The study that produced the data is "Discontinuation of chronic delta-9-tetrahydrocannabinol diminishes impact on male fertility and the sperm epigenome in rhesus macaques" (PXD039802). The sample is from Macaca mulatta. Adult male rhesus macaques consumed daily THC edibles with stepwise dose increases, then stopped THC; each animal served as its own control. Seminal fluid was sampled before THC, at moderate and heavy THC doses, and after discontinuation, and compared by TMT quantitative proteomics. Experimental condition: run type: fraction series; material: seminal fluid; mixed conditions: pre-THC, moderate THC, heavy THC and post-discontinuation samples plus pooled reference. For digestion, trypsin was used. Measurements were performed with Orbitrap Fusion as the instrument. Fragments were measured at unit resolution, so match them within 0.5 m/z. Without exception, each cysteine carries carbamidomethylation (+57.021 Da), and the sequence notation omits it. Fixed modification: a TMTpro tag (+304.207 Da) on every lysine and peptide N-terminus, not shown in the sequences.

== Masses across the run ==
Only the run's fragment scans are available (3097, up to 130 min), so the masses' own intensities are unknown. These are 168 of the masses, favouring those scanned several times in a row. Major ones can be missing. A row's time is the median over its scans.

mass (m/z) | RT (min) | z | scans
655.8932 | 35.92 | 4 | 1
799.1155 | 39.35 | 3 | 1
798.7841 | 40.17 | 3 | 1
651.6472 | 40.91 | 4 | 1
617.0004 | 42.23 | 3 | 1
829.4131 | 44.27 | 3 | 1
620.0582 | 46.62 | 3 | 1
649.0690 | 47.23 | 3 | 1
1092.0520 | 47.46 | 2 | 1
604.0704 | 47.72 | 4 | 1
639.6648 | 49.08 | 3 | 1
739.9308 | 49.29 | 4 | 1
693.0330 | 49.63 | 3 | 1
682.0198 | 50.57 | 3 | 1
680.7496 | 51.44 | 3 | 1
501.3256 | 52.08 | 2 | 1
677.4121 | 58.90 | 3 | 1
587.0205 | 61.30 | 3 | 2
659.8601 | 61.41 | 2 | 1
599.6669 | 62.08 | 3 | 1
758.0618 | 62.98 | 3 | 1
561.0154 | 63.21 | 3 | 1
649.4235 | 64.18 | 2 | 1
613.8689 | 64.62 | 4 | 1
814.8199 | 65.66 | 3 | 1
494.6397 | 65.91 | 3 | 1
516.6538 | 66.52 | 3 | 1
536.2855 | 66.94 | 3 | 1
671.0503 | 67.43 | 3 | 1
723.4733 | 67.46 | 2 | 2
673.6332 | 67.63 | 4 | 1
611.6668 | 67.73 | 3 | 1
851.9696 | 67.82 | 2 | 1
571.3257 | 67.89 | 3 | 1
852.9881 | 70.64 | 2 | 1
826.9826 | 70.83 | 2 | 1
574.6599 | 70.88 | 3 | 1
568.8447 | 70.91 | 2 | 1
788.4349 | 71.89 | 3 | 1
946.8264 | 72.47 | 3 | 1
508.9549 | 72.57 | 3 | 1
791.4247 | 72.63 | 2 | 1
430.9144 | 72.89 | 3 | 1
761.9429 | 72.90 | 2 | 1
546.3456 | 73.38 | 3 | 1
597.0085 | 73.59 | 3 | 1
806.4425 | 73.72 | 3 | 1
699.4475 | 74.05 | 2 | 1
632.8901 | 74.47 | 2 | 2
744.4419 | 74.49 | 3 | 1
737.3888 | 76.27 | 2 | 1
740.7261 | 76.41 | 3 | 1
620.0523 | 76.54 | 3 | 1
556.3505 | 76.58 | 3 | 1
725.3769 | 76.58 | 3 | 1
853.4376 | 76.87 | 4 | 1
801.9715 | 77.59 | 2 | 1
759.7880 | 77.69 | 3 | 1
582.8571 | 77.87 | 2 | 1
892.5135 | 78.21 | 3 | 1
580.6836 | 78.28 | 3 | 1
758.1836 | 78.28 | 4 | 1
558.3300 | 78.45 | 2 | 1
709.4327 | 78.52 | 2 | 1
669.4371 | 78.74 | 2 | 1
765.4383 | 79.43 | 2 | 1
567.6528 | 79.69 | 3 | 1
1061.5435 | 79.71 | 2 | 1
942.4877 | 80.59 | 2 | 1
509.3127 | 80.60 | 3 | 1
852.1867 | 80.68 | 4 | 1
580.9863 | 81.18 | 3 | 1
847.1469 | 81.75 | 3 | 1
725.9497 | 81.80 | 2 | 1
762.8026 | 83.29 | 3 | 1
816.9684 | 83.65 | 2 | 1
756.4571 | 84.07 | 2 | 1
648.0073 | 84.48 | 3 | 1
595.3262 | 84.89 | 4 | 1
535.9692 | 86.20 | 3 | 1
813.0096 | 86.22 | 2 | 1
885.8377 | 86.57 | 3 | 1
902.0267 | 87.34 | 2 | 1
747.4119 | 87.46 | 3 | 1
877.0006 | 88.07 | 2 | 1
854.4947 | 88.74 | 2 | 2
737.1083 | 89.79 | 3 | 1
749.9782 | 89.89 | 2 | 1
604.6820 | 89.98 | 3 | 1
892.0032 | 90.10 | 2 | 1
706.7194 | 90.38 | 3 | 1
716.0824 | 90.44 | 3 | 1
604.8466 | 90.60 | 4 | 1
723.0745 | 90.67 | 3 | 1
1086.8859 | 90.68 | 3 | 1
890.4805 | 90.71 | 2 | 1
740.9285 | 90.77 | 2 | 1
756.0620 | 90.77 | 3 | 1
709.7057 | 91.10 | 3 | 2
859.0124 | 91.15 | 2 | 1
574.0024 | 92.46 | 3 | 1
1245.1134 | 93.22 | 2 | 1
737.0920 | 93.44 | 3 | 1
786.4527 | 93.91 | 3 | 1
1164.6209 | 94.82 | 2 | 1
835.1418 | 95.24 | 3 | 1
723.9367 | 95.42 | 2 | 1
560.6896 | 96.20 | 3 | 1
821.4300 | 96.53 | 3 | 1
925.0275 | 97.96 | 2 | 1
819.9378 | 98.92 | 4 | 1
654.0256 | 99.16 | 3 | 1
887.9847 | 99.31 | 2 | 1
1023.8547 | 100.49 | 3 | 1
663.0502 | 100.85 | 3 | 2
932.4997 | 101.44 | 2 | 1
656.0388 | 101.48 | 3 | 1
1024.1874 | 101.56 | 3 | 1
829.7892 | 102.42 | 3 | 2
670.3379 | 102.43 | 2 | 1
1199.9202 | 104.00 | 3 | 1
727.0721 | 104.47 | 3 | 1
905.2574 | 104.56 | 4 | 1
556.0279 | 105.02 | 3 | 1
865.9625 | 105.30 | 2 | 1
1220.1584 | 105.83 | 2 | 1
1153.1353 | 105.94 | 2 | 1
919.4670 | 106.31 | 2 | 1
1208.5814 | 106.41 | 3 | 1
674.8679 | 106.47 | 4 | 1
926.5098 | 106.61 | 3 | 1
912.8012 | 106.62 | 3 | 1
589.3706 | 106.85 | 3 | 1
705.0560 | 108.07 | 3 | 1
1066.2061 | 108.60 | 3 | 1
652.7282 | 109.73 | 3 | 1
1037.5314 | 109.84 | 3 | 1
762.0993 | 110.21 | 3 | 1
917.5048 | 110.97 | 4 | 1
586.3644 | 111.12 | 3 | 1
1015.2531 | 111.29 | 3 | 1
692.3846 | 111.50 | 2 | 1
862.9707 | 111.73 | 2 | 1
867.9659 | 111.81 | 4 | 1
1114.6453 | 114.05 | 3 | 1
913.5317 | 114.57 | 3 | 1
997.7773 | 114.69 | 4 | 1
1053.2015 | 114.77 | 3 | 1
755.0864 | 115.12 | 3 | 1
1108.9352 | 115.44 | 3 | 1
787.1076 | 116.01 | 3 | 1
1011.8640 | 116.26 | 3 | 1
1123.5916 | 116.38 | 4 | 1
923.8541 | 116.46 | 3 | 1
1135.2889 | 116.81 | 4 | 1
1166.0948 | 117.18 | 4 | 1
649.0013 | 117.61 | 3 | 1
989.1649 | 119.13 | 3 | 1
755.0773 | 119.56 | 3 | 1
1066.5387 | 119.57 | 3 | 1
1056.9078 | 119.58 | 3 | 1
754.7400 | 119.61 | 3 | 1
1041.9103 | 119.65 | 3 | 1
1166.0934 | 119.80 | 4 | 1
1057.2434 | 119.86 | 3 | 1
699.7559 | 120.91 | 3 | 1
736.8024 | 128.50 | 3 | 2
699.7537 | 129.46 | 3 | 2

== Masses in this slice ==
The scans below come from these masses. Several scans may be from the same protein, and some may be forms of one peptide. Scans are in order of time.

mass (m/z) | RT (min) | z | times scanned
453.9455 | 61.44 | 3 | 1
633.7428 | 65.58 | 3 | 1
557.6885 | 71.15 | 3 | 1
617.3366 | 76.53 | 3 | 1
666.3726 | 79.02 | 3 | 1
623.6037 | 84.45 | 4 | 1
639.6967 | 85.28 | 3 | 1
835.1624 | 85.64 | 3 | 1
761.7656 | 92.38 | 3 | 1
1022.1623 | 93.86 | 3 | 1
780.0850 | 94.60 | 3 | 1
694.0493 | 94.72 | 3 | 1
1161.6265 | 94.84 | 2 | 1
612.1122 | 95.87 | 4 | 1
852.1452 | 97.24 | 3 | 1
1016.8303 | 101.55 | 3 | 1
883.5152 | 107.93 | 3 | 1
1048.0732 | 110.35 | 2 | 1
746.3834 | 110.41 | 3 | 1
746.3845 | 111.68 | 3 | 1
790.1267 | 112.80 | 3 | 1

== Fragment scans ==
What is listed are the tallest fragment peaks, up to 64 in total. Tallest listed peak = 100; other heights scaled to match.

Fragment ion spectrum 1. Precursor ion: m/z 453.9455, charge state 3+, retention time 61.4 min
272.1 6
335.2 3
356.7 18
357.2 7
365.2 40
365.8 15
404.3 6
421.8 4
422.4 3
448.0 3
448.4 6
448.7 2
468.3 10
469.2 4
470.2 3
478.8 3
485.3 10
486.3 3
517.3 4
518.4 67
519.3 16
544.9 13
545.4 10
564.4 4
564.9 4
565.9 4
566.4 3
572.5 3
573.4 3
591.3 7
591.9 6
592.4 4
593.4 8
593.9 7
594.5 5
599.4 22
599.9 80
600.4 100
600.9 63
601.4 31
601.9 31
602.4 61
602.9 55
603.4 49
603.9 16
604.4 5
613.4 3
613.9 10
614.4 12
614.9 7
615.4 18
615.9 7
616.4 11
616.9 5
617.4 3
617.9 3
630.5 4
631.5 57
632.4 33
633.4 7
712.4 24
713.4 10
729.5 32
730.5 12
Fragment matches: 272.1: y2 | 485.3: y4 | 729.5: y6 | 404.3: b1 | 518.4: b2 | 631.5: b3 | 544.9: b7++ | 468.3: y4-NH3 | 615.4: y5-NH3 | 712.4: y6-NH3 | 614.4: b3-NH3 | 365.2: y6++ or b4++ | 469.2: y4-NH3 13C | 486.3: y4 13C | 519.3: b2 13C | 713.4: y6-NH3 13C | 730.5: y6 13C
Proposed sequence: VNLPFGRPR
Chance of being right: 99%
Competing matches: none
From: Ectonucleotide pyrophosphatase/phosphodiesterase family member 3 (ENPP3, F6TH66)

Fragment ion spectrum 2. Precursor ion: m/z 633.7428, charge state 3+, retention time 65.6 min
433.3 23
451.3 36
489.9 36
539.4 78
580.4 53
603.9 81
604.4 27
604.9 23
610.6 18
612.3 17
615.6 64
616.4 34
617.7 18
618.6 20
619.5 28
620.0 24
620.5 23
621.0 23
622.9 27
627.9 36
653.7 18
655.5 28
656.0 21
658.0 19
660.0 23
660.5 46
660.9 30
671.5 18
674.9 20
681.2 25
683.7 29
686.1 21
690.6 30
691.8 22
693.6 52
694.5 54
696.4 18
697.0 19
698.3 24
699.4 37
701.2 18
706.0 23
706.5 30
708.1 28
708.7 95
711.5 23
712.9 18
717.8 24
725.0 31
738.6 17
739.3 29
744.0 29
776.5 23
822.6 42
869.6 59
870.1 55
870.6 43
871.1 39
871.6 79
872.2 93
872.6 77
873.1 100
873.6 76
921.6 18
Fragment matches: 451.3: y1 | 580.4: y2 | 693.6: y3 | 822.6: y4 | 921.6: y5 | 489.9: b3++ | 539.4: b4++ | 603.9: b5++ | 660.5: b6++ | 725.0: b7++ | 433.3: y1-H2O or b2++ | 627.9: parent-H2O+++
Proposed sequence: KQLVEIEK
Chance of being right: 99%
Competing matches: none
From: Peptidase S1 domain-containing protein (EGK_12957, G7NQN4)

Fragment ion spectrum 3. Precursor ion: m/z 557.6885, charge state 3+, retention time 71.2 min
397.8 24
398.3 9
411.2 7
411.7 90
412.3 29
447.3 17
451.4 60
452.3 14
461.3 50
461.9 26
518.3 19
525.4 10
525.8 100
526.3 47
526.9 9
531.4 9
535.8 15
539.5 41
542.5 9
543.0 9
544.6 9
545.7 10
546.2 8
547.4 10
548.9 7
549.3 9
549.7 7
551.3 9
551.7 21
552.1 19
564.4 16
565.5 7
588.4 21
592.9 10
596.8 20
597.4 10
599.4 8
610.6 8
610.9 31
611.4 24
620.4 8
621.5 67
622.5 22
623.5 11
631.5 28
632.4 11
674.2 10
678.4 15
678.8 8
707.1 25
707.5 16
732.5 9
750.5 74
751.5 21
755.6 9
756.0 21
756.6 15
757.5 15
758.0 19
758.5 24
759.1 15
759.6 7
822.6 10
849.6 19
Fragment matches: 451.4: y1 | 564.4: y2 | 621.5: y3 | 750.5: y4 | 849.6: y5 | 542.5: y7++ | 531.4: b2 | 588.4: b3 | 822.6: b5 | 411.7: b5++ | 461.3: b6++ | 525.8: b7++ | 610.9: b9++ | 547.4: y2-NH3 | 732.5: y4-H2O | 452.3: y1 13C | 565.5: y2 13C | 622.5: y3 13C | 751.5: y4 13C
Proposed sequence: LLGPHVEGLK
Chance of being right: 99%
Competing matches: none
From: Mesothelin (MSLN, A0A5F7ZAB2)

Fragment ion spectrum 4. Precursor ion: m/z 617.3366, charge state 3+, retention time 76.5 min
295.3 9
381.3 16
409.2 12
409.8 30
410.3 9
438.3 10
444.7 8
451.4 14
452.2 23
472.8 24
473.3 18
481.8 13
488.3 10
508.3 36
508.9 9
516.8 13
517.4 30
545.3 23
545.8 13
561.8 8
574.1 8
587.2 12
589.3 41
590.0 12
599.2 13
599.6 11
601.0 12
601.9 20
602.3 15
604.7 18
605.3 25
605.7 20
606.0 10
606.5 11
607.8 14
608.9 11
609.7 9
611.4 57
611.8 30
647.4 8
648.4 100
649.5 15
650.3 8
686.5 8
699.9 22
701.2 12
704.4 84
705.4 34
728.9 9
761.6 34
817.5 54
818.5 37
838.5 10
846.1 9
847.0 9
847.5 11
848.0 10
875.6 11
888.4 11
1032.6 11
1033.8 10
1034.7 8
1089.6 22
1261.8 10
Fragment matches: 452.2: y3 | 589.3: y4 | 295.3: y4++ | 704.4: y5 | 817.5: y6 | 409.2: y6++ | 888.4: y7 | 444.7: y7++ | 488.3: y8++ | 1032.6: y9 | 516.8: y9++ | 1089.6: y10 | 545.3: y10++ | 601.9: y11++ | 648.4: b3 | 761.6: b4 | 875.6: b6 | 481.8: b7++ | 574.1: b9++ | 1261.8: b10 | 699.9: b11++ | 838.5: b13++ | 472.8: b7-H2O++ | 517.4: b2 or b8++ | 611.4: parent-H2O+++ | 649.5: b3 13C | 705.4: y5 13C
Proposed sequence: VLMLGGSALN(deam)HNYR
Chance of being right: 99%
Competing matches: none
From: Pappalysin-1 (PAPPA, F6ZUN7)

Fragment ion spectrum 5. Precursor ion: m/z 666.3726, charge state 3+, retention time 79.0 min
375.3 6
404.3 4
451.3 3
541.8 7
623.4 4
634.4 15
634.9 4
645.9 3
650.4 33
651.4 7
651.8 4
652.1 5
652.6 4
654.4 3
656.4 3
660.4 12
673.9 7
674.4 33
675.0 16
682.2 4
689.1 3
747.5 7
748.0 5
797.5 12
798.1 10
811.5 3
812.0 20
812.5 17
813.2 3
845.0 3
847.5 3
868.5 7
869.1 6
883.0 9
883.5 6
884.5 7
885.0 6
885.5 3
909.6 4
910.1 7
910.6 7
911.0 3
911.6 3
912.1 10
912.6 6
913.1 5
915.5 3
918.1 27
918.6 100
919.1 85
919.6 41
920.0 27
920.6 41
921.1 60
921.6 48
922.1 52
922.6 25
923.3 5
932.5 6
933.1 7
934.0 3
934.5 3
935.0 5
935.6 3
Fragment matches: 375.3: y3 | 915.5: y7 | 797.5: y10++ | 404.3: b1 | 650.4: b3 | 812.0: b8++ | 912.1: b10++ | 634.4: y5-NH3 | 660.4: parent-H2O+++
Proposed sequence: VMDKYTFELSR
Chance of being right: 99%
Competing matches: none
From: Vitamin D-binding protein (GC, F6WR51)

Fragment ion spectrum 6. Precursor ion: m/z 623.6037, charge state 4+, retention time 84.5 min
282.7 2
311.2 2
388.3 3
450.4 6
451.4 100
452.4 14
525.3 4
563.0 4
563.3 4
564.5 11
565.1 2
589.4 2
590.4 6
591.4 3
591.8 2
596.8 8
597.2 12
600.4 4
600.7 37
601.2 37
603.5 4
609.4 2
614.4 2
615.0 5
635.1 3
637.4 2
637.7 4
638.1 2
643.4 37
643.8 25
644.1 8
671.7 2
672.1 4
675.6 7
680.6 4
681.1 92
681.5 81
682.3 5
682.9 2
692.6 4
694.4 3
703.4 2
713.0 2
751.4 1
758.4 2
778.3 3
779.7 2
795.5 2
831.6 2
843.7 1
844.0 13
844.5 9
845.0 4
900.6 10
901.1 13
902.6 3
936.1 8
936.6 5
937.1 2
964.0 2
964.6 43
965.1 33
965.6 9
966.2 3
Fragment matches: 451.4: y1 | 564.5: y2 | 692.6: y4 | 597.2: y15+++ | 590.4: b3 | 703.4: b4 | 831.6: b5 | 844.0: b14++ | 900.6: b15++ | 936.1: b16++ | 964.6: b17++ | 603.5: y3-H2O | 452.4: y1 13C
Proposed sequence: IGDLQAFQGHGSGNLAGLK
Chance of being right: 99%
Competing matches: none
From: Amino acid transporter heavy chain SLC3A2 (EGK_06090, G7NCR8)

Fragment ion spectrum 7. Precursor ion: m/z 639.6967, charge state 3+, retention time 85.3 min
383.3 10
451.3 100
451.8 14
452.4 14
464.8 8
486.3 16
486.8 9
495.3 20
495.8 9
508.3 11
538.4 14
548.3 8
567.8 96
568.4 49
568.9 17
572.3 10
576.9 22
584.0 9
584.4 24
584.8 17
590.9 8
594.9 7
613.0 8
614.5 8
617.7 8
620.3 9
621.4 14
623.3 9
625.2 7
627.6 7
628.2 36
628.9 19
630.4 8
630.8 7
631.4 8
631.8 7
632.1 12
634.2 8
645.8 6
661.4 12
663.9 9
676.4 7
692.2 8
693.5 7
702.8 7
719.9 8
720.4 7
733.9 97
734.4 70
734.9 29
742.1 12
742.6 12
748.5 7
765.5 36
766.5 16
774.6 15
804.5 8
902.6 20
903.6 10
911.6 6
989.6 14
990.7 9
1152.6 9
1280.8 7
Fragment matches: 451.3: y1 | 765.5: y3 | 383.3: y3++ | 464.8: y4++ | 508.3: y5++ | 572.3: y6++ | 628.9: y7++ | 548.3: b2 | 661.4: b3 | 774.6: b4 | 902.6: b5 | 451.8: b5++ | 989.6: b6 | 495.3: b6++ | 1152.6: b7 | 576.9: b7++ | 1280.8: b8 | 733.9: b9++ | 748.5: y3-NH3 | 911.6: y4-NH3 | 676.4: y8-H2O++ | 486.3: b6-H2O++ | 567.8: b7-H2O++ | 632.1: b8-H2O++ | 766.5: y3 13C | 903.6: b5 13C | 990.7: b6 13C
Proposed sequence: NELLQSYQWK
Chance of being right: 99%
Competing matches: none
From: Clusterin (CLU, A0A5F7ZJ02)

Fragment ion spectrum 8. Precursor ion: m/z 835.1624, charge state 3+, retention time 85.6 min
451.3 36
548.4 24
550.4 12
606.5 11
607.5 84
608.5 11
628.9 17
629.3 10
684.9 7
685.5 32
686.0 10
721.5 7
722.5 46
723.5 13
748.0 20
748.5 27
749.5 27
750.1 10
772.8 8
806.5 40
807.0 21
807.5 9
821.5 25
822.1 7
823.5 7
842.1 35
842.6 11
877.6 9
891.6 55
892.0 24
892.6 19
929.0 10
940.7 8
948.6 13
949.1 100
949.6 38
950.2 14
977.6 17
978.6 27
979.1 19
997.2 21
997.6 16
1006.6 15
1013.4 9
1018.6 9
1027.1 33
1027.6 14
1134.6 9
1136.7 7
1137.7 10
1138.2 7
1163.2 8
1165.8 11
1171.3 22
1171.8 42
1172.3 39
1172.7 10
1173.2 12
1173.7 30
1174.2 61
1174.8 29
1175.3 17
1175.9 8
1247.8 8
Fragment matches: 451.3: y1 | 550.4: y2 | 607.5: y3 | 722.5: y4 | 821.5: y5 | 1006.6: y7 | 1134.6: y8 | 1247.8: y9 | 628.9: b5++ | 685.5: b6++ | 806.5: b8++ | 842.1: b9++ | 891.6: b10++ | 949.1: b11++ | 977.6: b12++ | 1027.1: b13++ | 608.5: y3 13C | 723.5: y4 13C
Proposed sequence: YLNKEIQNAVN(deam)GVK
Chance of being right: 98%
Competing matches: none
From: Clusterin (CLU, A0A5F7ZJ02)

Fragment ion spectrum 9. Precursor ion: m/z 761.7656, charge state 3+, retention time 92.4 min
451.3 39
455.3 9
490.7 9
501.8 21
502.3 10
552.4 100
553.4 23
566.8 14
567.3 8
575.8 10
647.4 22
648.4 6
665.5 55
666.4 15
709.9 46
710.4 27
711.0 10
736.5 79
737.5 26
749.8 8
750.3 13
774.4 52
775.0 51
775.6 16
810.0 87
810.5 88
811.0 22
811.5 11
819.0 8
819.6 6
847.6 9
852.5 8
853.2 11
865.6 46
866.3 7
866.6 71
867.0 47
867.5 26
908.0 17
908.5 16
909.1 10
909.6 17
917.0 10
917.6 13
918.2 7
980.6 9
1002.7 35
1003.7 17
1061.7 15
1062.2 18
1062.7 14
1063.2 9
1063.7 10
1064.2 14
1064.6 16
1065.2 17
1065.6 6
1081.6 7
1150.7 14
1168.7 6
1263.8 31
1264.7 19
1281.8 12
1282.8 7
Fragment matches: 451.3: y1 | 552.4: y2 | 665.5: y3 | 736.5: y4 | 865.6: y5 | 1002.7: y6 | 501.8: y6++ | 819.0: y12++ | 647.4: b3 | 810.5: b4 | 909.6: b5 | 980.6: b6 | 1081.6: b7 | 1168.7: b8 | 1281.8: b9 | 709.9: b10++ | 774.4: b11++ | 810.0: b12++ | 866.6: b13++ | 917.0: b14++ | 847.6: y5-H2O | 1064.6: b7-NH3 | 1150.7: b8-H2O | 575.8: b8-H2O++ | 1263.8: b9-H2O | 908.0: b14-H2O++ | 553.4: y2 13C | 648.4: b3 13C | 666.4: y3 13C | 1003.7: y6 13C | 1264.7: b9-H2O 13C | 1282.8: b9 13C
Proposed sequence: NLDYVATSIHEAITK
Chance of being right: 99%
Competing matches: none
From: Aspartate aminotransferase (GOT1, H9EVG6)

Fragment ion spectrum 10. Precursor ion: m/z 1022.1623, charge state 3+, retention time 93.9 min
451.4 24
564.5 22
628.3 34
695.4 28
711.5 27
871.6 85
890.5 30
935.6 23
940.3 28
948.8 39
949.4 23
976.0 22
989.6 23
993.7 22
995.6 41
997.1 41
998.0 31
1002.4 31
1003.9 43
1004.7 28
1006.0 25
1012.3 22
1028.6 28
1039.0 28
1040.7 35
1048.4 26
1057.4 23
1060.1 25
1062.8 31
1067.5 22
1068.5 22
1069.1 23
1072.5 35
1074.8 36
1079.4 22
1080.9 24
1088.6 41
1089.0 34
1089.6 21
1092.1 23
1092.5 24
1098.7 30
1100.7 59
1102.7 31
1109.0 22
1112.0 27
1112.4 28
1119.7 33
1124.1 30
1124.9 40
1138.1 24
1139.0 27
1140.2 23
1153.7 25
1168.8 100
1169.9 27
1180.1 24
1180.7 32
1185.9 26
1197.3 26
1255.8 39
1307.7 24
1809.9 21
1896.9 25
Fragment matches: 451.4: y1 | 564.5: y2 | 711.5: y3 | 871.6: y4 | 1168.8: y7 | 1255.8: y8 | 628.3: y8++ | 1185.9: y18++ | 695.4: b3 | 1028.6: b6 | 1809.9: b13 | 1896.9: b14 | 948.8: b14++ | 1048.4: b16++ | 1307.7: b20++ | 1067.5: b7-H2O | 1039.0: b16-H2O++ | 1088.6: b17-H2O++ | 1068.5: y16++ or b7-NH3 | 1169.9: y7 13C
Proposed sequence: NYLSM(ox)VGSCCTSESPTVCFLK
Chance of being right: 90%
Competing matches: none
From: Vitamin D-binding protein (GC, F6WR51)

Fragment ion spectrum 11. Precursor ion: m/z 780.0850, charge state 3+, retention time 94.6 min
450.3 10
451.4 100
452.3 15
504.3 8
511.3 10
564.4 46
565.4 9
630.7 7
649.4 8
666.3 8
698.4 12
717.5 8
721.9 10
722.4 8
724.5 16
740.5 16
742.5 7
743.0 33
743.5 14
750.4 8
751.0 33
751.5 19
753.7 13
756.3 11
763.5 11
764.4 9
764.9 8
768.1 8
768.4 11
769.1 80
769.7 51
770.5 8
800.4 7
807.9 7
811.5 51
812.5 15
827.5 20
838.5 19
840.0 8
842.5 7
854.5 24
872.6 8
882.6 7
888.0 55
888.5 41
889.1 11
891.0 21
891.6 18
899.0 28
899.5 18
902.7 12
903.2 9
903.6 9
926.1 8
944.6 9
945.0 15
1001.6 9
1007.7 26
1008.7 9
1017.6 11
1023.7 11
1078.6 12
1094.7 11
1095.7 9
Fragment matches: 451.4: y1 | 564.4: y2 | 724.5: y3 | 838.5: y4 | 1001.6: y5 | 756.3: y10++ | 827.5: b4 | 1094.7: b7 | 751.0: b10++ | 807.9: b11++ | 888.0: b12++ | 944.6: b13++ | 649.4: y8-H2O++ | 452.3: y1 13C | 565.4: y2 13C | 1095.7: b7 13C
Proposed sequence: YVM(ox)LPVADQYNCIK
Chance of being right: 98%
Competing matches: none
From: Peptidase S1 domain-containing protein (EGK_12957, G7NQN4)

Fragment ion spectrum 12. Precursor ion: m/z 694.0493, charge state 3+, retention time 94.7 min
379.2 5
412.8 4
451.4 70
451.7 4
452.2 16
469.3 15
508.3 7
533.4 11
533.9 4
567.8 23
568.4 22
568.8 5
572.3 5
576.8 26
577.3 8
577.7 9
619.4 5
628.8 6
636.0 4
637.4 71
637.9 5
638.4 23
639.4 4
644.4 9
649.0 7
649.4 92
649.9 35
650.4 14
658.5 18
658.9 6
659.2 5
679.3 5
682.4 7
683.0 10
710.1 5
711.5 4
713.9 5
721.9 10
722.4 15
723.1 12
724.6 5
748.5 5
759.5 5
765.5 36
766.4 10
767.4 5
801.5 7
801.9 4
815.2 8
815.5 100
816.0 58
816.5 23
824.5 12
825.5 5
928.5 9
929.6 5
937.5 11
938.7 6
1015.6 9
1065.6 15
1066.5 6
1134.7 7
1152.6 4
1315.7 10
Relative to scan 7, the neutral mass is about 163.06 Da heavier. Recurring here: scan 7's y1, y3, y5++, y6++ and y7++. Moved by the same mass, divided by the ion's charge: scan 7's b2 to 711.5 (b3 here), b3 to 824.5 (b4 here), b4 to 937.5 (b5 here), b5 to 1065.6 (b6 here), b5++ to 533.4 (b6++ here).
Fragment matches: 451.4: y1 | 637.4: y2 | 765.5: y3 | 928.5: y4 | 1015.6: y5 | 508.3: y5++ | 572.3: y6++ | 628.8: y7++ | 711.5: b3 | 824.5: b4 | 937.5: b5 | 469.3: b5++ | 1065.6: b6 | 533.4: b6++ | 1152.6: b7 | 576.8: b7++ | 1315.7: b8 | 658.5: b8++ | 722.4: b9++ | 815.5: b10++ | 619.4: y2-H2O | 748.5: y3-NH3 | 1134.7: b7-H2O | 567.8: b7-H2O++ | 649.4: b8-H2O++ | 766.4: y3 13C | 825.5: b4 13C | 929.6: y4 13C | 938.7: b5 13C | 1066.5: b6 13C
Proposed sequence: YNELLQSYQWK
Chance of being right: 99%
Competing matches: none
From: Clusterin (CLU, A0A5F7ZJ02)

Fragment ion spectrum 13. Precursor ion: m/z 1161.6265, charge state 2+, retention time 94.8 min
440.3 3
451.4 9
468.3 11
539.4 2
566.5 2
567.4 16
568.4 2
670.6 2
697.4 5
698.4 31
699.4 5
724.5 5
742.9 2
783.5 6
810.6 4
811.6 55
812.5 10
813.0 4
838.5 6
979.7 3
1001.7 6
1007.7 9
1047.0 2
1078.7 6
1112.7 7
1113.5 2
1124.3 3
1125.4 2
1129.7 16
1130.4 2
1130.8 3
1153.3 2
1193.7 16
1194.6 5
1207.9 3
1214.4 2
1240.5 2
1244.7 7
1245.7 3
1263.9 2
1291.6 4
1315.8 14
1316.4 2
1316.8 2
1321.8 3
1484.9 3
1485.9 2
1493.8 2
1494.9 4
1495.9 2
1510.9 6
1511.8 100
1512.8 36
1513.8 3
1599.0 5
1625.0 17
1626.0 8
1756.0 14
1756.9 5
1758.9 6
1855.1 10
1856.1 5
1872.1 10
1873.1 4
Relative to scan 11, the neutral mass is about 15.99 Da lighter. Shared peaks include scan 11's y1, y3, y4 and y5. Shifted by that mass: that scan's b4 to 811.6, b7 to 1078.7.
Fragment matches: 451.4: y1 | 724.5: y3 | 838.5: y4 | 1001.7: y5 | 1129.7: y6 | 1244.7: y7 | 1315.8: y8 | 1511.8: y10 | 1625.0: y11 | 813.0: y11++ | 1756.0: y12 | 1855.1: y13 | 468.3: b1 | 567.4: b2 | 698.4: b3 | 811.6: b4 | 1007.7: b6 | 1078.7: b7 | 1193.7: b8 | 1321.8: b9 | 1484.9: b10 | 1599.0: b11 | 1758.9: b12 | 1872.1: b13 | 1112.7: y6-NH3 | 1493.8: y10-H2O | 1494.9: y10-NH3 | 440.3: a1 | 539.4: a2 | 670.6: a3 | 783.5: a4 | 979.7: a6 | 568.4: b2 13C | 699.4: b3 13C | 812.5: b4 13C | 1113.5: y6-NH3 13C | 1194.6: b8 13C | 1245.7: y7 13C | 1485.9: b10 13C | 1495.9: y10-NH3 13C | 1512.8: y10 13C | 1626.0: y11 13C | 1756.9: y12 13C | 1856.1: y13 13C | 1873.1: b13 13C
Proposed sequence: YVMLPVADQYNCIK
Chance of being right: 99%
Competing matches: none
From: Peptidase S1 domain-containing protein (EGK_12957, G7NQN4)

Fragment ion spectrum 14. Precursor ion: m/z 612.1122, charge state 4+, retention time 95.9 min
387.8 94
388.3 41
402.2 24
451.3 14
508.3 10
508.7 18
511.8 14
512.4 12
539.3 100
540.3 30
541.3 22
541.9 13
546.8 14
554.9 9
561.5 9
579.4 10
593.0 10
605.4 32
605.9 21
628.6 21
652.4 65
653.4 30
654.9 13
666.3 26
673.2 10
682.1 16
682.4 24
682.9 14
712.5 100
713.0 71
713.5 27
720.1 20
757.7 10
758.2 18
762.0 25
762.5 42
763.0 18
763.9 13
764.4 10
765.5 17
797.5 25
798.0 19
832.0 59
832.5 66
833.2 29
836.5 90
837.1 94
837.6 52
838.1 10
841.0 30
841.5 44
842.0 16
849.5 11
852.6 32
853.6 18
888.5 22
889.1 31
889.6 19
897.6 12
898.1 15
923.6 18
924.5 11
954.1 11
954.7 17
Fragment matches: 402.2: y3 | 539.3: y4 | 652.4: y5 | 765.5: y6 | 852.6: y7 | 923.6: y8 | 511.8: y9++ | 836.5: y15++ | 387.8: b4++ | 605.4: b8++ | 654.9: b9++ | 712.5: b10++ | 762.0: b11++ | 797.5: b12++ | 841.5: b13++ | 897.6: b14++ | 954.1: b15++ | 540.3: y4 13C | 653.4: y5 13C | 924.5: y8 13C
Proposed sequence: VVRDPPLQVDVASILHLNR
Chance of being right: 99%
Competing matches: none
From: Pappalysin-1 (PAPPA, F6ZUN7)

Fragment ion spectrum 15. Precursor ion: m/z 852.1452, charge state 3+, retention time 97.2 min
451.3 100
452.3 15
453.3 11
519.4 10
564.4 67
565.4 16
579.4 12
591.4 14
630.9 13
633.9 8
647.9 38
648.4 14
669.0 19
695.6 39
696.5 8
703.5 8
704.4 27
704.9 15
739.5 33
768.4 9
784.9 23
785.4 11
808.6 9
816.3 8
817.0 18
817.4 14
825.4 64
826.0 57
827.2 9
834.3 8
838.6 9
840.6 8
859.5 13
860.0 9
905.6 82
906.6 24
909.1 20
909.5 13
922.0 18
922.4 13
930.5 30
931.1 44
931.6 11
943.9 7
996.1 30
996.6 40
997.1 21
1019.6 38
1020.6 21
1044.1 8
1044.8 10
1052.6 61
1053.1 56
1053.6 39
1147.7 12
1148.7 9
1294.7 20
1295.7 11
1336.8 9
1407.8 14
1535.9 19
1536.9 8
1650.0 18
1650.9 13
Fragment matches: 451.3: y1 | 564.4: y2 | 808.6: y4 | 905.6: y5 | 1019.6: y6 | 1147.7: y7 | 630.9: y8++ | 519.4: b2 | 591.4: b8++ | 1294.7: b9 | 647.9: b9++ | 1407.8: b10 | 704.4: b10++ | 1535.9: b11 | 768.4: b11++ | 1650.0: b12 | 825.4: b12++ | 930.5: b14++ | 996.1: b15++ | 1052.6: b16++ | 816.3: b12-H2O++ | 695.6: y3 or b10-H2O++ | 452.3: y1 13C | 565.4: y2 13C | 906.6: y5 13C | 1020.6: y6 13C | 1148.7: y7 13C | 1295.7: b9 13C | 1536.9: b11 13C | 1650.9: b12 13C
Proposed sequence: TISAQNM(ox)DILQNPLMIK
Chance of being right: 99%
Competing matches: none
From: Alpha-galactosidase (EGK_03105, G7N431)

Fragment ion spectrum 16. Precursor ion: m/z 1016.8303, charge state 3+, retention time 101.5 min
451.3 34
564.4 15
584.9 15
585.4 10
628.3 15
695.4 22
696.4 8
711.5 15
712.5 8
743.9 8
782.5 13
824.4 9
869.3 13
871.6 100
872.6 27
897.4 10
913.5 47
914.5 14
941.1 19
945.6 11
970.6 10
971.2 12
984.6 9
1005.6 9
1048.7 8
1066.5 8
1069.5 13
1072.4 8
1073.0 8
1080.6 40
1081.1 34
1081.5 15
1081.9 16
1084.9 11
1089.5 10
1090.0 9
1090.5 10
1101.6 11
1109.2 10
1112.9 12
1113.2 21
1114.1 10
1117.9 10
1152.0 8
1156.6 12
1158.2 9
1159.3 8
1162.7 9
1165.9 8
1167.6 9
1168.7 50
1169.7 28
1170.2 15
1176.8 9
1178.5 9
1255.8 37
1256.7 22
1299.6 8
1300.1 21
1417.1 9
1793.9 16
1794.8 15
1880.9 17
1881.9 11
Compared with scan 10, the neutral mass is about 16.00 Da lighter. Shared peaks include that scan's b3, y1, y2, y3, y4, y7 and y8. Shifted by that mass, divided by the ion's charge: scan 10's b13 to 1793.9, b14 to 1880.9, b14++ to 941.1.
Fragment matches: 451.3: y1 | 564.4: y2 | 711.5: y3 | 871.6: y4 | 970.6: y5 | 1168.7: y7 | 584.9: y7++ | 1255.8: y8 | 695.4: b3 | 782.5: b4 | 913.5: b5 | 1069.5: b7 | 1156.6: b8 | 1793.9: b13 | 897.4: b13++ | 1880.9: b14 | 941.1: b14++ | 1089.5: b17++ | 1080.6: b17-H2O++ | 984.6: a6 | 696.4: b3 13C | 712.5: y3 13C | 872.6: y4 13C | 914.5: b5 13C | 1256.7: y8 13C | 1794.8: b13 13C | 1881.9: b14 13C
Proposed sequence: NYLSMVGSCCTSESPTVCFLK
Chance of being right: 99%
Competing matches: none
From: Vitamin D-binding protein (GC, F6WR51)

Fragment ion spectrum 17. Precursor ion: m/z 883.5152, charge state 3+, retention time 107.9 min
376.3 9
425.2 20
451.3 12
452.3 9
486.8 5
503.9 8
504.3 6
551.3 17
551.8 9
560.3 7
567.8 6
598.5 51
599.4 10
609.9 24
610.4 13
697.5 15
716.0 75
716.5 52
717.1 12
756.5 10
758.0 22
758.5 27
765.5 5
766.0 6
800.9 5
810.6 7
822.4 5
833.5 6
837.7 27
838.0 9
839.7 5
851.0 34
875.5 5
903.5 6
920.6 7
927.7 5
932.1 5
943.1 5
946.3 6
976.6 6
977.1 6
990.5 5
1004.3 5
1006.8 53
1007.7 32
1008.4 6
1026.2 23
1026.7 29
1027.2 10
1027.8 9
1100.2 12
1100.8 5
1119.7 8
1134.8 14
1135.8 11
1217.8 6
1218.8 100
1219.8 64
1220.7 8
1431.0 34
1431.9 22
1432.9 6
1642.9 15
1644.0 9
Fragment matches: 451.3: y1 | 598.5: y2 | 697.5: y3 | 810.6: y4 | 1006.8: y6 | 503.9: y6++ | 1134.8: y7 | 567.8: y7++ | 1431.0: y10 | 716.0: y10++ | 765.5: y11++ | 376.3: b1 | 756.5: b5 | 903.5: b6 | 1119.7: b8 | 1218.8: b9 | 609.9: b9++ | 758.0: b12++ | 1642.9: b13 | 976.6: b16++ | 1026.2: b17++ | 599.4: y2 13C | 1007.7: y6 13C | 1135.8: y7 13C | 1219.8: b9 13C | 1431.9: y10 13C | 1644.0: b13 13C
Proposed sequence: APPSVFSEVPQAQPVLVFK
Chance of being right: 99%
Competing matches: none
From: Aspartate aminotransferase (GOT1, H9EVG6)

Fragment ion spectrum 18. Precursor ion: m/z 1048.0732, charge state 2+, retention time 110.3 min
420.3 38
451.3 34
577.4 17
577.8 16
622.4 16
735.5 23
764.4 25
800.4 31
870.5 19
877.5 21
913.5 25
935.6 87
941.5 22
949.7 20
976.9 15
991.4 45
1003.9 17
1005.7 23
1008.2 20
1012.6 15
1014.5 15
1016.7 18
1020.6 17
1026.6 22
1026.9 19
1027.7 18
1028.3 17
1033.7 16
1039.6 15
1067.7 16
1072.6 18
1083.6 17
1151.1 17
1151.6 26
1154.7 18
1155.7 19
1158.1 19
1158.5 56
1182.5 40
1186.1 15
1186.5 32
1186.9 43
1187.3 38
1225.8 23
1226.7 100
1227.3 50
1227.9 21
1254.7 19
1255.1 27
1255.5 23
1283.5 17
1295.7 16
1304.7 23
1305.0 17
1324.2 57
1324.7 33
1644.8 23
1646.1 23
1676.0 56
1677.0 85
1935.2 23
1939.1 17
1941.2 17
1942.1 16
Fragment matches: 451.3: y1 | 800.4: y4 | 913.5: y5 | 1026.6: y6 | 1083.6: y7 | 1154.7: y8 | 577.8: y8++ | 1225.8: y9 | 1676.0: y12 | 420.3: b1 | 870.5: b4 | 941.5: b5 | 1012.6: b6 | 1182.5: b8 | 1295.7: b9 | 1644.8: b12
Proposed sequence: N(deam)TWYAAGILSFDK
Chance of being right: 98%
Competing matches: none
From: Peptidase S1 domain-containing protein (EGK_12957, G7NQN4)

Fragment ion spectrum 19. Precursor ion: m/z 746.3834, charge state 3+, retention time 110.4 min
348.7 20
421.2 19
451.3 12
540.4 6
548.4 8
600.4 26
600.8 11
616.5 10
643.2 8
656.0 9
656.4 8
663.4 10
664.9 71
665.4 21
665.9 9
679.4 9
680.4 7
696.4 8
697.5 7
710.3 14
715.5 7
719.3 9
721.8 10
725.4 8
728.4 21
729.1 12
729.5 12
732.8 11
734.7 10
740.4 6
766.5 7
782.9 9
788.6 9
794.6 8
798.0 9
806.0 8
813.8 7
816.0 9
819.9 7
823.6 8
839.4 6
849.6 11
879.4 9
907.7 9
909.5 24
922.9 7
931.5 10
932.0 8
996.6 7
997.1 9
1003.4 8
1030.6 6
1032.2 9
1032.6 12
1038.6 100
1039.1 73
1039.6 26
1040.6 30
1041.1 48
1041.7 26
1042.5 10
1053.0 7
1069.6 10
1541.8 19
Fragment matches: 540.4: y4 | 696.4: y5 | 348.7: y5++ | 600.4: y9++ | 664.9: y10++ | 931.5: y15++ | 663.4: b4 | 909.5: b6 | 1038.6: b7 | 1541.8: b11 | 849.6: b12++ | 996.6: b14++ | 1032.2: b15++ | 679.4: y5-NH3 | 1069.6: y8-NH3 | 656.0: y10-H2O++ | 766.5: a5 | 740.4: parent-H2O+++
Proposed sequence: ASSIMDELFQDRFFAR
Chance of being right: 99%
Competing matches: none
From: Clusterin (CLU, A0A5F7ZJ02)

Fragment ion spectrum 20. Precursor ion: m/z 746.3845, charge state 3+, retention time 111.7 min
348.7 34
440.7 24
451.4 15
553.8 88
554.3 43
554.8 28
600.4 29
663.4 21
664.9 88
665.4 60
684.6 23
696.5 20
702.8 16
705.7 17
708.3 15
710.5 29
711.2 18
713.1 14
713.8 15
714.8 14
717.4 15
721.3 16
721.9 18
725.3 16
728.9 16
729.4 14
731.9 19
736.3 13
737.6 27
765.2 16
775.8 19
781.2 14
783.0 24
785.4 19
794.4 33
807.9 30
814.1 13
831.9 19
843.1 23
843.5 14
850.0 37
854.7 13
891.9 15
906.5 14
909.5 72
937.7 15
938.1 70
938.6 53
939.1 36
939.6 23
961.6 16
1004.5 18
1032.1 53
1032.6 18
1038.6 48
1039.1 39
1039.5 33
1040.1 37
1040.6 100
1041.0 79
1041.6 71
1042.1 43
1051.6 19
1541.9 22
Same precursor as scan 19. The peaks in common include scan 19's b4, b6, b7, b11, b15++, y5, y9++ and y10++.
Fragment matches: 696.5: y5 | 600.4: y9++ | 664.9: y10++ | 663.4: b4 | 794.4: b5 | 909.5: b6 | 1038.6: b7 | 1541.9: b11 | 1032.1: b15++
Proposed sequence: ASSIMDELFQDRFFAR
Chance of being right: 90%
Competing matches: none
From: Clusterin (CLU, A0A5F7ZJ02)

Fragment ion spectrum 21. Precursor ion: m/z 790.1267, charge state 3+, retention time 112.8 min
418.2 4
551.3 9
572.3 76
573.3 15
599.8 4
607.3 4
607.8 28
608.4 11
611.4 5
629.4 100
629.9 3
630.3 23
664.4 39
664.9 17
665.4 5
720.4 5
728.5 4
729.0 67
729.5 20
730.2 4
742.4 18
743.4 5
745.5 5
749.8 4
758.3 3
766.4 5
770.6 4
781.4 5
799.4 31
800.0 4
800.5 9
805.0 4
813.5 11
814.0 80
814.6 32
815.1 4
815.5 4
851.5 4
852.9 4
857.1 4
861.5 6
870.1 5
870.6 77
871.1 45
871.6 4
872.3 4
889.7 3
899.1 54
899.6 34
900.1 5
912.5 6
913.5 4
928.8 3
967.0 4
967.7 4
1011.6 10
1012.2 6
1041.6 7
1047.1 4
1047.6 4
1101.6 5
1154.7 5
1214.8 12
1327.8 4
Fragment matches: 572.3: y6 | 629.4: y7 | 742.4: y8 | 799.4: y9 | 912.5: y10 | 1041.6: y11 | 1154.7: y12 | 745.5: b4 | 1101.6: b7 | 551.3: b7++ | 1214.8: b8 | 607.8: b8++ | 1327.8: b9 | 664.9: b9++ | 729.0: b10++ | 814.0: b12++ | 870.6: b13++ | 899.1: b14++ | 1011.6: b17++ | 1047.1: b18++ | 611.4: y7-H2O | 781.4: y9-H2O | 805.0: b12-H2O++ | 573.3: y6 13C | 743.4: y8 13C | 913.5: y10 13C
Proposed sequence: LLDVNNQLLELGIGPGAATR
Chance of being right: 99%
Competing matches: none
From: Agrin (AGRN, A0A1D5QLN8)

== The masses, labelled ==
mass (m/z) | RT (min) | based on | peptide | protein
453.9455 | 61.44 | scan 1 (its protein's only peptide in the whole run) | VNLPFGRPR | ENPP3 (rests on one peptide)
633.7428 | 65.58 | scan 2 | KQLVEIEK | Peptidase S1 domain-containing protein (G7NQN4)
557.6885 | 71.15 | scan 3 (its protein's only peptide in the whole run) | LLGPHVEGLK | MSLN (rests on one peptide)
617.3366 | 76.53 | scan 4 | VLMLGGSALN(deam)HNYR | PAPPA
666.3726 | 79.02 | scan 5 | VMDKYTFELSR | Vitamin D-binding protein (F6WR51)
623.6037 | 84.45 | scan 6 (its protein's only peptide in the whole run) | IGDLQAFQGHGSGNLAGLK | Amino acid transporter heavy chain SLC3A2 (G7NCR8) (rests on one peptide)
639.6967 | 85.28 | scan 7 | NELLQSYQWK | CLU
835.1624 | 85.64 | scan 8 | YLNKEIQNAVN(deam)GVK | CLU
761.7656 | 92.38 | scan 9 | NLDYVATSIHEAITK | GOT1
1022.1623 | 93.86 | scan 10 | NYLSM(ox)VGSCCTSESPTVCFLK | Vitamin D-binding protein (F6WR51)
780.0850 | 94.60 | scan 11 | YVM(ox)LPVADQYNCIK | Peptidase S1 domain-containing protein (G7NQN4)
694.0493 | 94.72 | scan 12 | YNELLQSYQWK | CLU
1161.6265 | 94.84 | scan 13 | YVMLPVADQYNCIK | Peptidase S1 domain-containing protein (G7NQN4)
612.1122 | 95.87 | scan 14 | VVRDPPLQVDVASILHLNR | PAPPA
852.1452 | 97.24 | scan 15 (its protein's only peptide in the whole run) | TISAQNM(ox)DILQNPLMIK | Alpha-galactosidase (G7N431) (rests on one peptide)
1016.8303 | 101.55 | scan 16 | NYLSMVGSCCTSESPTVCFLK | Vitamin D-binding protein (F6WR51)
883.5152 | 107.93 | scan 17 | APPSVFSEVPQAQPVLVFK | GOT1
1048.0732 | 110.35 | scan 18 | N(deam)TWYAAGILSFDK | Peptidase S1 domain-containing protein (G7NQN4)
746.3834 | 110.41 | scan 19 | ASSIMDELFQDRFFAR | CLU
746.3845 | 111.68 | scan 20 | ASSIMDELFQDRFFAR | CLU
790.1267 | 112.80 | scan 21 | LLDVNNQLLELGIGPGAATR | AGRN

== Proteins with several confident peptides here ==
- Scans 2, 11, 13 and 18: 3 peptides of Peptidase S1 domain-containing protein (EGK_12957, G7NQN4). These scans cover residues 209-216, 279-292 and 348-360 of its 387 residues.
- Scans 4 and 14: 2 peptides of Pappalysin-1 (PAPPA, F6ZUN7). These scans cover residues 237-250 and 888-906 of its 1627 residues.
- Scans 5, 10 and 16: 2 peptides of Vitamin D-binding protein (GC, F6WR51). These scans cover residues 197-217 and 358-368 of its 509 residues.
- Scans 7, 8, 12, 19 and 20: 4 peptides of Clusterin (CLU, A0A5F7ZJ02). These scans cover residues 81-94, 223-238 and 381-391 of its 489 residues.
- Scans 9 and 17: 2 peptides of Aspartate aminotransferase (GOT1, H9EVG6). These scans cover residues 2-20 and 397-411 of its 413 residues.